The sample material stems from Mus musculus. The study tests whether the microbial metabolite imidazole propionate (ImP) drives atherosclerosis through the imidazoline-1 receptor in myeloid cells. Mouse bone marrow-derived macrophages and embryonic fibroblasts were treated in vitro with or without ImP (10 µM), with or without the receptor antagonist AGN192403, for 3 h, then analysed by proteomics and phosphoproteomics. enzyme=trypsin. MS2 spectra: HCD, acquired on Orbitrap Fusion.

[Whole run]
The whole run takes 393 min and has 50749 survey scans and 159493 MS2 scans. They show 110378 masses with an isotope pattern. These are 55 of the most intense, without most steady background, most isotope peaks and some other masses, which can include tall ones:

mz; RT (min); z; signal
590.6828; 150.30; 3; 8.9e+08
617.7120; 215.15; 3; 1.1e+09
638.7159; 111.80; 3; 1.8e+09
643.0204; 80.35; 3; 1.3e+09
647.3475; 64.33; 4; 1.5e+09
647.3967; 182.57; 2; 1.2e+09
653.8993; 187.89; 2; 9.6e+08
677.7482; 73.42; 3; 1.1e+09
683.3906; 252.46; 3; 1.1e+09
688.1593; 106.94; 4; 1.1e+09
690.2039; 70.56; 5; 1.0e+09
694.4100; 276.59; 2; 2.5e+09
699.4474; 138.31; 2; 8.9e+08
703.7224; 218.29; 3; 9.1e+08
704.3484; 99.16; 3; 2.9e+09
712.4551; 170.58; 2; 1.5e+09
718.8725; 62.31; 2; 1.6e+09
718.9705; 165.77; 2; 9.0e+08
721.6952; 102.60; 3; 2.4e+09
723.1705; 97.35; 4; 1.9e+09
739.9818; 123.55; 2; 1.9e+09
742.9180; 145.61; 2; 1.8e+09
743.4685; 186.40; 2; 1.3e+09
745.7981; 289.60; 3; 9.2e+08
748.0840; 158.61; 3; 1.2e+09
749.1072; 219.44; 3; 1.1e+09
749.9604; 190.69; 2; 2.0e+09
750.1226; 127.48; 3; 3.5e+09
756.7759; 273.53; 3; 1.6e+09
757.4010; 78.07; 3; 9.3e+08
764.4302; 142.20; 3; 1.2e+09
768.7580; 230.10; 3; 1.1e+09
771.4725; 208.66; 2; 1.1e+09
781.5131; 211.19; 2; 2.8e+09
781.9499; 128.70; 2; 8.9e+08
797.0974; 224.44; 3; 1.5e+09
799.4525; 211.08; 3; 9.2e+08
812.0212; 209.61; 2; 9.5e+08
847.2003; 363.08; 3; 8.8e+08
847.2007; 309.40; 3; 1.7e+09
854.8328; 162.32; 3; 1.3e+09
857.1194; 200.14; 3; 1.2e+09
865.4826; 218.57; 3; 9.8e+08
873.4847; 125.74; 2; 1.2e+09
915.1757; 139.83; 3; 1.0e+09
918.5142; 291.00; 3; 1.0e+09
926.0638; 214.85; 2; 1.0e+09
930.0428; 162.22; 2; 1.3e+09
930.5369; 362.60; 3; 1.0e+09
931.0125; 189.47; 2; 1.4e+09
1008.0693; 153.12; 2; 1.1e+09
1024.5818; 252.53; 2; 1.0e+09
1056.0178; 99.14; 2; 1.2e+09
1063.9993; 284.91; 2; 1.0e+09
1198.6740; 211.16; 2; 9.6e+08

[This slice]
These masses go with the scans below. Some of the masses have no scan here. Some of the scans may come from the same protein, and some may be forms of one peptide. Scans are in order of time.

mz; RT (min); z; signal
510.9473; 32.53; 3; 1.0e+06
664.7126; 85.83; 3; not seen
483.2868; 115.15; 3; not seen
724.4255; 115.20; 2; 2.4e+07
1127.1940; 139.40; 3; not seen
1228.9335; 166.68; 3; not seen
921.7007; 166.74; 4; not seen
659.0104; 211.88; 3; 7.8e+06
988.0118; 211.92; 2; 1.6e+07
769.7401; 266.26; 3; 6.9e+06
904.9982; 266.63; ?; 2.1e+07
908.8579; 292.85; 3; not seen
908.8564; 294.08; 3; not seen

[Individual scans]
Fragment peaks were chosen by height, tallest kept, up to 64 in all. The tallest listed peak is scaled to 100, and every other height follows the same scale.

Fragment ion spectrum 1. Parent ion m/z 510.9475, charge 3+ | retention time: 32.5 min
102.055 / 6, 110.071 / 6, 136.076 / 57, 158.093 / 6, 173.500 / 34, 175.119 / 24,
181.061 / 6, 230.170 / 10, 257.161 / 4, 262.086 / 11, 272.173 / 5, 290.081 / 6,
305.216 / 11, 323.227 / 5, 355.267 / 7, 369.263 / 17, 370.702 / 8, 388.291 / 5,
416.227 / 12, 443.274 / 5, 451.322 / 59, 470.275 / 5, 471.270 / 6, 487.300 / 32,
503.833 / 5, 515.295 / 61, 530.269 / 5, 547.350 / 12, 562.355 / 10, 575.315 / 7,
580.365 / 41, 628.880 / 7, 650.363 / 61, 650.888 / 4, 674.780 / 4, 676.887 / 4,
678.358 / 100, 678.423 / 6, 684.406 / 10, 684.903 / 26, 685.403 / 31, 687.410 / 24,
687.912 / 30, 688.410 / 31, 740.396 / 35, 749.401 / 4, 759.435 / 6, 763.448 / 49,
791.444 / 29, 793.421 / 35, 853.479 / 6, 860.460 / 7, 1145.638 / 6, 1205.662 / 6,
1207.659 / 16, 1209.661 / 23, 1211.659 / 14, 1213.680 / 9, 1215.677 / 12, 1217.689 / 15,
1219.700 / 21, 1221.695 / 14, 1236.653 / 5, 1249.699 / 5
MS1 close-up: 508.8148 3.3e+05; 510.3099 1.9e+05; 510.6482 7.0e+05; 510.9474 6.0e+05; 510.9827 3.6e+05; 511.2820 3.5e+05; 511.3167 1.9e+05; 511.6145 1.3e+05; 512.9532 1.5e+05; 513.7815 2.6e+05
Top candidate: RGTTVYLC(cam)EK(tmtpro)
Match probability: 0.99
From: Exosome complex exonuclease RRP44 (Dis3, Q9CSH3)
Peaks accounted for:
678.358,b_6
515.295,b_5
650.363,a_6
451.322,y_1
136.076,Y immonium
763.448,a_7
580.365,y_2
740.396,y_3
487.300,a_5
791.444,b_7
416.227,b_4
305.216,whole tag
262.086,internal C(cam)E-CO
562.355,y_2-H2O
370.702,y_3 2+
158.093,b_3 2+
853.479,y_4
290.081,internal C(cam)E
102.055,E immonium

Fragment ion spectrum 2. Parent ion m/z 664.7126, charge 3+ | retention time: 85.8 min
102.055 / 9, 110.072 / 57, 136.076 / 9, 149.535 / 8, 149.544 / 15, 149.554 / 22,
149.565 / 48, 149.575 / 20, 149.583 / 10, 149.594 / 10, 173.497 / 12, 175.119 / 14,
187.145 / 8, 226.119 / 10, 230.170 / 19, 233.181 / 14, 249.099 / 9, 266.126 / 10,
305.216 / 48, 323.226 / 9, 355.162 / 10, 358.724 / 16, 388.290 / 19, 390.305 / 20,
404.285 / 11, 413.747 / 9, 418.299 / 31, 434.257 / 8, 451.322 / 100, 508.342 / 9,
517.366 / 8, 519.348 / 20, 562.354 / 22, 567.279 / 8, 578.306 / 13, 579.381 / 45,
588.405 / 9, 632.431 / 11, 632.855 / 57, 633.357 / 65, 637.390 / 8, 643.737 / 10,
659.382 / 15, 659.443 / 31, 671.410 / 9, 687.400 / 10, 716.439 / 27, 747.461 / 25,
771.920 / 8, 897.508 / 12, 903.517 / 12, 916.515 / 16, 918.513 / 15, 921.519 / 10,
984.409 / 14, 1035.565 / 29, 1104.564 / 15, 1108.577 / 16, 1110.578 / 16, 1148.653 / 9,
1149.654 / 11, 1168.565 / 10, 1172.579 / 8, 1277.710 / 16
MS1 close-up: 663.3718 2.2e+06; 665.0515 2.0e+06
Top candidate: (tmtpro)-ITLDSSNLQHQK(tmtpro)
Match probability: 0.90
From: Exosome complex exonuclease RRP44 (Dis3, Q9CSH3)
Peaks accounted for:
451.322,y_1
110.072,H immonium
305.216,whole tag
579.381,y_2
418.299,b_1
1035.565,b_7
716.439,y_3
747.461,b_4
562.354,y_2-NH3
390.305,a_1
519.348,b_2
358.724,y_3 2+
903.517,b_6-H2O
1149.654,b_8 isotope
632.431,b_3
921.519,b_6
1148.653,b_8

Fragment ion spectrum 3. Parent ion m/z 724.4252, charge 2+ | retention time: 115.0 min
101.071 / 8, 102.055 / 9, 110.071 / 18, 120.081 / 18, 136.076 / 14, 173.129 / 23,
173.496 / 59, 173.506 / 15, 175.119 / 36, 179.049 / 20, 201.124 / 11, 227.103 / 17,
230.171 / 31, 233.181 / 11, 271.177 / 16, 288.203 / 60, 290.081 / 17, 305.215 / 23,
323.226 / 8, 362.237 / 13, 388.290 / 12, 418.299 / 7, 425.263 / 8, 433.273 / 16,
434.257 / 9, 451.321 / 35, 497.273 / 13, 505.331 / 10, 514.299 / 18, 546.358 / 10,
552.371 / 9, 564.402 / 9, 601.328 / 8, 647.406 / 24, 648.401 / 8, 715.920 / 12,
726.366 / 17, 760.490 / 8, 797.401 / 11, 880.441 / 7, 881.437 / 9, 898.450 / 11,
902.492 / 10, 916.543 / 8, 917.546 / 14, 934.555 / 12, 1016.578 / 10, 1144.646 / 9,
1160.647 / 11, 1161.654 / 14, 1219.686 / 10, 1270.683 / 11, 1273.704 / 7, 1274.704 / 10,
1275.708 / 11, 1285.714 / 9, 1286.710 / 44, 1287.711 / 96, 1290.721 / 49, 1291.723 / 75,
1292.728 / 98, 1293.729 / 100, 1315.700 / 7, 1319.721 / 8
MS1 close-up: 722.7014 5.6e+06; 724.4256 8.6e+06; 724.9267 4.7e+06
Top candidate: (tmtpro)-GALTLSSPEIR
Match probability: 0.99
From: Exosome complex exonuclease RRP44 (Dis3, Q9CSH3)
Peaks accounted for:
288.203,y_2
175.119,y_1
647.406,b_4
305.215,whole tag
514.299,y_4
433.273,b_2
271.177,y_2-NH3
1161.654,b_9 isotope
497.273,y_4-NH3
362.237,b_1
934.555,b_7
1160.647,b_9
902.492,y_8
546.358,b_3
102.055,E immonium
601.328,y_5
916.543,b_7-H2O
760.490,b_5

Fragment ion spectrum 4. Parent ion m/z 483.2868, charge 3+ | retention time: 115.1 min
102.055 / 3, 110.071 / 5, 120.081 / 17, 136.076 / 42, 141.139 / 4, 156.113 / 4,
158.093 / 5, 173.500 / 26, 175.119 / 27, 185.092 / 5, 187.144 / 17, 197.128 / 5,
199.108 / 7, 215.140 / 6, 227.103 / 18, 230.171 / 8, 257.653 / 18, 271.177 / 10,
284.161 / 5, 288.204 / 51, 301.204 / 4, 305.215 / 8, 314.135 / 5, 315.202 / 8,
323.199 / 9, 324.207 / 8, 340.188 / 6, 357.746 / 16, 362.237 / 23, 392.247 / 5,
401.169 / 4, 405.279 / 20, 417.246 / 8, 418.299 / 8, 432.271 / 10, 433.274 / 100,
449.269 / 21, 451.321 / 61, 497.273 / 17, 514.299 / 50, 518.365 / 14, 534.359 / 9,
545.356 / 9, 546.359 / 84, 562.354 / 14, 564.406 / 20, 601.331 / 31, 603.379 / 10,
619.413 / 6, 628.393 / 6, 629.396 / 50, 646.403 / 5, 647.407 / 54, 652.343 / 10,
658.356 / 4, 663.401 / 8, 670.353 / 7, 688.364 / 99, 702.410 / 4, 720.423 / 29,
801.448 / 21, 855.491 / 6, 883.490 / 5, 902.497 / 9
Same neutral mass as scan 3, in a different charge state and at about the same time. Shared peaks include scan 3's b_2, b_3, b_4, y_1, y_2, y_4, y_5 and y_8.
Top candidate: (tmtpro)-GALTLSSPEIR
Match probability: 0.99
From: Exosome complex exonuclease RRP44 (Dis3, Q9CSH3)
Peaks accounted for:
433.274,b_2
688.364,y_6
546.359,b_3
647.407,b_4
288.204,y_2
514.299,y_4
629.396,b_4-H2O
601.331,y_5
175.119,y_1
362.237,b_1
801.448,y_7
405.279,a_2
227.103,internal PE
257.653,y_4 2+
187.144,internal LT-CO
497.273,y_4-NH3
518.365,a_3
271.177,y_2-NH3
902.497,y_8
305.215,whole tag
417.246,y_3
670.353,y_6-H2O
199.108,internal PE-CO
215.140,internal LT
340.188,internal PEI
619.413,a_4
158.093,y_1-NH3
197.128,internal LT-H2O
314.135,internal SPE
185.092,internal SP
401.169,internal SSPE
102.055,E immonium

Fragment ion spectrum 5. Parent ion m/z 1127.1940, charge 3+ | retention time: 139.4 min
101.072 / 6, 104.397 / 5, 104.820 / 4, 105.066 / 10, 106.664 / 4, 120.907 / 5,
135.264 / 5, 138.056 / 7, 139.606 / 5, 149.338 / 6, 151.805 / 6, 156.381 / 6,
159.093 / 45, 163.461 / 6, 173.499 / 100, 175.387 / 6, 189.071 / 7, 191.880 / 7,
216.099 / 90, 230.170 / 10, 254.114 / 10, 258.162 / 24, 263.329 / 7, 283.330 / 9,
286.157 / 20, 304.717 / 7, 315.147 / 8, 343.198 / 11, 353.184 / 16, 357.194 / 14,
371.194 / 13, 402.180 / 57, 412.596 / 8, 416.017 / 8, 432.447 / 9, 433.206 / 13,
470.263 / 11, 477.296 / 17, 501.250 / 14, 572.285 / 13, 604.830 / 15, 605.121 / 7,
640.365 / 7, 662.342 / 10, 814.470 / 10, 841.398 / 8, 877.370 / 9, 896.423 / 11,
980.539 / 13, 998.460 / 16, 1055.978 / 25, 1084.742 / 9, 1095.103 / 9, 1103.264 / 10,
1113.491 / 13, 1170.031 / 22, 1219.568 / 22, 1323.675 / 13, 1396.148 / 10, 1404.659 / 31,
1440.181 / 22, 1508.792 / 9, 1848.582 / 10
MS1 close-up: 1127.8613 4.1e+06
Top candidate: SQWVAPSSVVLDDEGQNEDDVEK(tmtpro)DEER
Match probability: 0.99
From: Exosome complex exonuclease RRP44 (Dis3, Q9CSH3)
Peaks accounted for:
216.099,b_2
402.180,b_3
159.093,W immonium
1404.659,y_22 2+
1055.978,y_15 2+
1219.568,y_18 2+
1170.031,y_17 2+
1440.181,y_23 2+
286.157,y_2-H2O
998.460,y_14 2+
604.830,y_7 2+
501.250,b_4
357.194,internal WVA
1323.675,y_8
371.194,internal PSSV
572.285,b_5
1113.491,y_16 2+
980.539,y_5
433.206,y_3
470.263,internal PSSVV
896.423,y_12-H2O 2+
1396.148,y_22-NH3 2+
662.342,y_8 2+
841.398,y_11 2+
315.147,internal QW
101.072,Q immonium

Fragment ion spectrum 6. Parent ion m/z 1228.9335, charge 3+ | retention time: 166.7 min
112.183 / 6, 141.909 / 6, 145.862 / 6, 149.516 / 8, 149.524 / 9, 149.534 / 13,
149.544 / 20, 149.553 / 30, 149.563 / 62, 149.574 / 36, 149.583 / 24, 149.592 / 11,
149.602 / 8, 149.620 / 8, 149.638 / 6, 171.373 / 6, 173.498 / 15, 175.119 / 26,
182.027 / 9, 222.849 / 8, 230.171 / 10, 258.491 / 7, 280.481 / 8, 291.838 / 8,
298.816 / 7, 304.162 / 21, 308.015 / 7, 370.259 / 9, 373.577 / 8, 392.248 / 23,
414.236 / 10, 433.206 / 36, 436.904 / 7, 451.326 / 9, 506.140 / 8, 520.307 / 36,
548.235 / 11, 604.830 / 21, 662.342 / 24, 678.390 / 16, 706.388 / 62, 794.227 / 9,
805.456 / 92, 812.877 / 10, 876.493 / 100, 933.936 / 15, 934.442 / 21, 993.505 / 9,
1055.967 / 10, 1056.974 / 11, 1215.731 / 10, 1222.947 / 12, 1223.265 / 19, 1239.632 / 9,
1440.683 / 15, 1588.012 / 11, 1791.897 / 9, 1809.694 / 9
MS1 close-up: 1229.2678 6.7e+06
Top candidate: (tmtpro)-SQWVAPSSVVLDDEGQNEDDVEK(tmtpro)DEER isolated at M+1
Match probability: 0.98
From: Exosome complex exonuclease RRP44 (Dis3, Q9CSH3)
Peaks accounted for:
876.493,b_5
805.456,b_4
706.388,b_3
433.206,y_3
520.307,b_2
175.119,y_1
662.342,y_8 2+
392.248,b_1
604.830,y_7 2+
304.162,y_2
934.442,y_13 2+ isotope
678.390,a_3
933.936,y_13 2+
548.235,y_4
1055.967,y_15 2+

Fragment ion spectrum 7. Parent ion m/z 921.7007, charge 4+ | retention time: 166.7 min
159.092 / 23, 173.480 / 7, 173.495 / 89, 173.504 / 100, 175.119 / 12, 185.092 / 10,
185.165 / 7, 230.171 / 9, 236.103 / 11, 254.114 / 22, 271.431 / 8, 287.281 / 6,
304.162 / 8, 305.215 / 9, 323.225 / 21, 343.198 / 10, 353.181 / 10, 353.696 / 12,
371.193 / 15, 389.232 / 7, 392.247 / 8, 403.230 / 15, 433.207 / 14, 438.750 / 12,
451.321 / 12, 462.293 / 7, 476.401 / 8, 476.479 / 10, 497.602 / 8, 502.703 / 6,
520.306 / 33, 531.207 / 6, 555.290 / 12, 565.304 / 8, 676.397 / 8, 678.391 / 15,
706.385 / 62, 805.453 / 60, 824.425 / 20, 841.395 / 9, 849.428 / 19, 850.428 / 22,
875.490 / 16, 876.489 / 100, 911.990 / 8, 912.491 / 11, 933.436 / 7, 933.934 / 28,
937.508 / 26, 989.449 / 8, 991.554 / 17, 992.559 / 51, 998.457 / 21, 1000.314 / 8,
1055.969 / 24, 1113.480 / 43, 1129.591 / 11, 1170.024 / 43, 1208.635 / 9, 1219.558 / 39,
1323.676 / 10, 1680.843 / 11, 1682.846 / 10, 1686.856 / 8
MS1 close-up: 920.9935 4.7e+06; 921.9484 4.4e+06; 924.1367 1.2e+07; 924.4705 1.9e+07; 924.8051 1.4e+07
Relative to scan 5, the neutral mass is about 304.21 Da heavier. Shared peaks include that scan's y_3, y_8, y_11 2+, y_14 2+, y_15 2+, y_16 2+, y_17 2+ and y_18 2+. Moved by the same mass: scan 5's b_2 to 520.306, b_3 to 706.385, b_4 to 805.453, b_5 to 876.489.
Top candidate: (tmtpro)-SQWVAPSSVVLDDEGQNEDDVEK(tmtpro)DEER
Match probability: 0.99
From: Exosome complex exonuclease RRP44 (Dis3, Q9CSH3)
Peaks accounted for:
876.489,b_5
706.385,b_3
805.453,b_4
1113.480,y_16 2+
1170.024,y_17 2+
1219.558,y_18 2+
520.306,b_2
933.934,y_13 2+
1055.969,y_15 2+
159.092,W immonium
998.457,y_14 2+
678.391,a_3
371.193,internal PSSV
433.207,y_3
555.290,y_6 2+
175.119,y_1
1129.591,b_8-H2O
1323.676,y_8
185.092,internal PS
1208.635,y_7
841.395,y_11 2+
305.215,whole tag
304.162,y_2
392.247,b_1
989.449,y_14-H2O 2+
531.207,y_4-NH3

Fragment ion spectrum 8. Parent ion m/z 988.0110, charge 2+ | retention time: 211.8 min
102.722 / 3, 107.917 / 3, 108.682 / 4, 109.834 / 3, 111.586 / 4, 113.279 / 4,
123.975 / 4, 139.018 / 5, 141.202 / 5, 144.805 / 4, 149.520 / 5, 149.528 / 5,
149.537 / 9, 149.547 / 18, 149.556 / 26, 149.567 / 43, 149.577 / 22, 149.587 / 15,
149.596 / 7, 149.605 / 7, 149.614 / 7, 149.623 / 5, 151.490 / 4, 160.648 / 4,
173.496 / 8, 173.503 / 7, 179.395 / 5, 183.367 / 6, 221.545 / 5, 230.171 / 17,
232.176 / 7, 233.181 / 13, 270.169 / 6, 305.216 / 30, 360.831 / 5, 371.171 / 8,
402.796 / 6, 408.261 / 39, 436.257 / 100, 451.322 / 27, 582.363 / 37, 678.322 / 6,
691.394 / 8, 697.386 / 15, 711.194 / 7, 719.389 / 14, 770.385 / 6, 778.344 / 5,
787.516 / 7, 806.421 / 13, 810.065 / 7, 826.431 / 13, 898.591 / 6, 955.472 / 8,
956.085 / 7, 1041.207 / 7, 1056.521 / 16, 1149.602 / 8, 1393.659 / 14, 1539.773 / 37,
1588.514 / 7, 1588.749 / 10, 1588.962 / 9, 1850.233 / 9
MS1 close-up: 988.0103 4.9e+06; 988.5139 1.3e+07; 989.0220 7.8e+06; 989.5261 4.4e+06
Top candidate: (tmtpro)-MPWSITEEDMK(tmtpro)
Match probability: 0.99
From: Exosome complex exonuclease RRP44 (Dis3, Q9CSH3)
Peaks accounted for:
436.257,b_1
408.261,a_1
1539.773,y_10
582.363,y_2
305.216,whole tag
451.322,y_1
1056.521,y_6
697.386,y_3
719.389,b_3
1393.659,b_9
826.431,y_4
806.421,b_4
371.171,internal PWS
955.472,y_5
691.394,a_3
1149.602,b_7
770.385,y_10 2+

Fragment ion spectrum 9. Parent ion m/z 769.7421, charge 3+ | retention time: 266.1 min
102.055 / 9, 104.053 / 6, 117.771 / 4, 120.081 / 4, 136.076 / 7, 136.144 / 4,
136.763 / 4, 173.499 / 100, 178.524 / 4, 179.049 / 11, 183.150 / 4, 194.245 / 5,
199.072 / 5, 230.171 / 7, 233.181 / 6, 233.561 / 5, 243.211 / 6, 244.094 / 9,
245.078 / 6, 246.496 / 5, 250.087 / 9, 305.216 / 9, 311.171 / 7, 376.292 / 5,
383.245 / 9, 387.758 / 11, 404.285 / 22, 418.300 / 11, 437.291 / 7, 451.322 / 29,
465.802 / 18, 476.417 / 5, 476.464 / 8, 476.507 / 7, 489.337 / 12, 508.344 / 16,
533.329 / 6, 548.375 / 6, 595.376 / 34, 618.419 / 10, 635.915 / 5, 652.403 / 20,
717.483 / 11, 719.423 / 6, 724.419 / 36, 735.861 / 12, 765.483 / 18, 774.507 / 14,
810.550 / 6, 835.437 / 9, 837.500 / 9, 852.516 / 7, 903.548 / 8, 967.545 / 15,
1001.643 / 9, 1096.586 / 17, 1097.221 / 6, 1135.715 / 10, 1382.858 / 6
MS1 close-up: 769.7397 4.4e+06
Top candidate: (tmtpro)-LAYLSDEMNEIESGK(tmtpro)
Match probability: 0.99
From: Exosome complex exonuclease RRP44 (Dis3, Q9CSH3)
Peaks accounted for:
724.419,y_4
595.376,y_3
451.322,y_1
652.403,b_3
765.483,b_4
1096.586,b_7
508.344,y_2
967.545,b_6
489.337,b_2
418.300,b_1
305.216,whole tag
102.055,E immonium
837.500,y_5
136.076,Y immonium
852.516,b_5
104.053,M immonium

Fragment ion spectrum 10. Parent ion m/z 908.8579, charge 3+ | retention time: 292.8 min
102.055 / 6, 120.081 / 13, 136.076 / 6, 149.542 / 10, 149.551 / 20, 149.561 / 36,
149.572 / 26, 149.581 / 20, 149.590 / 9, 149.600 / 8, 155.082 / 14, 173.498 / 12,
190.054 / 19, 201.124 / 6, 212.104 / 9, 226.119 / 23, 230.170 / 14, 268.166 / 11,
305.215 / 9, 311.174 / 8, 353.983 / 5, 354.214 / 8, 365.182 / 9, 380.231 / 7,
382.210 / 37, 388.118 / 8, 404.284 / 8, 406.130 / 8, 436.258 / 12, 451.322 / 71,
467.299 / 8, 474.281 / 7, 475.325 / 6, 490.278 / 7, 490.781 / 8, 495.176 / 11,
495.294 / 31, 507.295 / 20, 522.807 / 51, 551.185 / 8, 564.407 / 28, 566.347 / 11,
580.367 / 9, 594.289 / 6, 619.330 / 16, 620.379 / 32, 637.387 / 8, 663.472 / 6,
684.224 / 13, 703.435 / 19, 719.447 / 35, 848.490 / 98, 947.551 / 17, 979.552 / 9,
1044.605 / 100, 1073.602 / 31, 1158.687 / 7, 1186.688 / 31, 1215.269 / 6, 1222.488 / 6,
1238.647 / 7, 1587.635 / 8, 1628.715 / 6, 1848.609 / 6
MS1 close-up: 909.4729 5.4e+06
Top candidate: (tmtpro)-MALVEPQIPGINIPPNVADK(tmtpro)
Match probability: 0.99
From: Exosome complex exonuclease RRP44 (Dis3, Q9CSH3)
Peaks accounted for:
1044.605,y_7
848.490,b_5
451.322,y_1
522.807,y_7 2+
382.210,internal PGIN
719.447,b_4
620.379,b_3
1073.602,b_7
495.294,internal PGINI
1186.688,b_8
226.119,internal PQ
507.295,b_2
947.551,y_6
155.082,internal PG
436.258,b_1
268.166,internal IPG
566.347,y_2
212.104,internal PN
305.215,whole tag
637.387,y_3
311.174,internal PNV
474.281,y_6 2+
1158.687,a_8
594.289,internal PPNVAD
102.055,E immonium

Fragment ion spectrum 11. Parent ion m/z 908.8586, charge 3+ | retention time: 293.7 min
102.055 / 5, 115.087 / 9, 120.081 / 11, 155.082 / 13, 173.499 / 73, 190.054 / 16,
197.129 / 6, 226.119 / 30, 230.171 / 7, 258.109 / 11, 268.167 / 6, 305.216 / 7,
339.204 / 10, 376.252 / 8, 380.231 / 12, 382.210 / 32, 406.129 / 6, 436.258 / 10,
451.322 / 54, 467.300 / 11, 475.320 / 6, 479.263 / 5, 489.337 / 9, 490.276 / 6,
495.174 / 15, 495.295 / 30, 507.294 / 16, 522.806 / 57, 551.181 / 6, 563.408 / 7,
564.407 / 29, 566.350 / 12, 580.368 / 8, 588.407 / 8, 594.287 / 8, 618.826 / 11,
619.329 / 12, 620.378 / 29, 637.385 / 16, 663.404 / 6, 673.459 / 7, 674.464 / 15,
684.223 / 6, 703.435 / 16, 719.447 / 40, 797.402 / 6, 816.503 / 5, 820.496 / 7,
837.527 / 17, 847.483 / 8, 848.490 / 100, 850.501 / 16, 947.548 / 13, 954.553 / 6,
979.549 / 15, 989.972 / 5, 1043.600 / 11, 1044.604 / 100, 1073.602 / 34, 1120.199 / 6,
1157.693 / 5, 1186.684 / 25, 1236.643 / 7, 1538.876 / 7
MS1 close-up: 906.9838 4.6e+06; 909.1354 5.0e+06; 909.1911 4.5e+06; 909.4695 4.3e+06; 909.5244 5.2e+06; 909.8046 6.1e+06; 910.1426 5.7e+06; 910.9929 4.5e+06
Same precursor as scan 10. Shared peaks include that scan's b_7, b_8, y_1, y_2, y_3, y_6, y_7 and y_7 2+.
Top candidate: (tmtpro)-MALVEPQIPGINIPPNVADK(tmtpro)
Match probability: 0.99
From: Exosome complex exonuclease RRP44 (Dis3, Q9CSH3)
Peaks accounted for:
1044.604,y_7
848.490,b_5
522.806,y_7 2+
451.322,y_1
719.447,b_4
1073.602,b_7
382.210,internal PGIN
495.295,internal PGINI
226.119,internal PQ
620.378,b_3
1186.684,b_8
507.294,b_2
850.501,y_5
637.385,y_3
155.082,internal PG
947.548,y_6
566.350,y_2
436.258,b_1
339.204,internal PQI
594.287,internal PPNVAD
820.496,a_5
305.216,whole tag
1538.876,y_12
268.167,internal IPG
1157.693,y_8
479.263,internal PPNVA
102.055,E immonium

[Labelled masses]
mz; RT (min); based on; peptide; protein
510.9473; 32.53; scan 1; RGTTVYLC(cam)EK(tmtpro); Dis3
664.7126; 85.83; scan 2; (tmtpro)-ITLDSSNLQHQK(tmtpro); Dis3
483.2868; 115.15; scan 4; (tmtpro)-GALTLSSPEIR; Dis3
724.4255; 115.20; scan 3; (tmtpro)-GALTLSSPEIR; Dis3
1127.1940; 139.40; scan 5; SQWVAPSSVVLDDEGQNEDDVEK(tmtpro)DEER; Dis3
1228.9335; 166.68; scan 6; (tmtpro)-SQWVAPSSVVLDDEGQNEDDVEK(tmtpro)DEER isolated at M+1; Dis3
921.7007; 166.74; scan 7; (tmtpro)-SQWVAPSSVVLDDEGQNEDDVEK(tmtpro)DEER; Dis3
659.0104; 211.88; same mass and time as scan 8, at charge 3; (tmtpro)-MPWSITEEDMK(tmtpro); Dis3
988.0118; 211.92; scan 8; (tmtpro)-MPWSITEEDMK(tmtpro); Dis3
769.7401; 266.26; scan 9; (tmtpro)-LAYLSDEMNEIESGK(tmtpro); Dis3
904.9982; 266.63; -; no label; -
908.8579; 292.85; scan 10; (tmtpro)-MALVEPQIPGINIPPNVADK(tmtpro); Dis3
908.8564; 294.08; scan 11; (tmtpro)-MALVEPQIPGINIPPNVADK(tmtpro); Dis3

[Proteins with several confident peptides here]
- Scans 1, 2, 3, 4, 5, 6, 7, 8, 9, 10 and 11: 7 peptides of Exosome complex exonuclease RRP44 (Dis3, Q9CSH3). These scans cover residues 211-225, 300-326, 455-465, 526-535, 628-638, 911-922 and 925-944 of its 958 residues.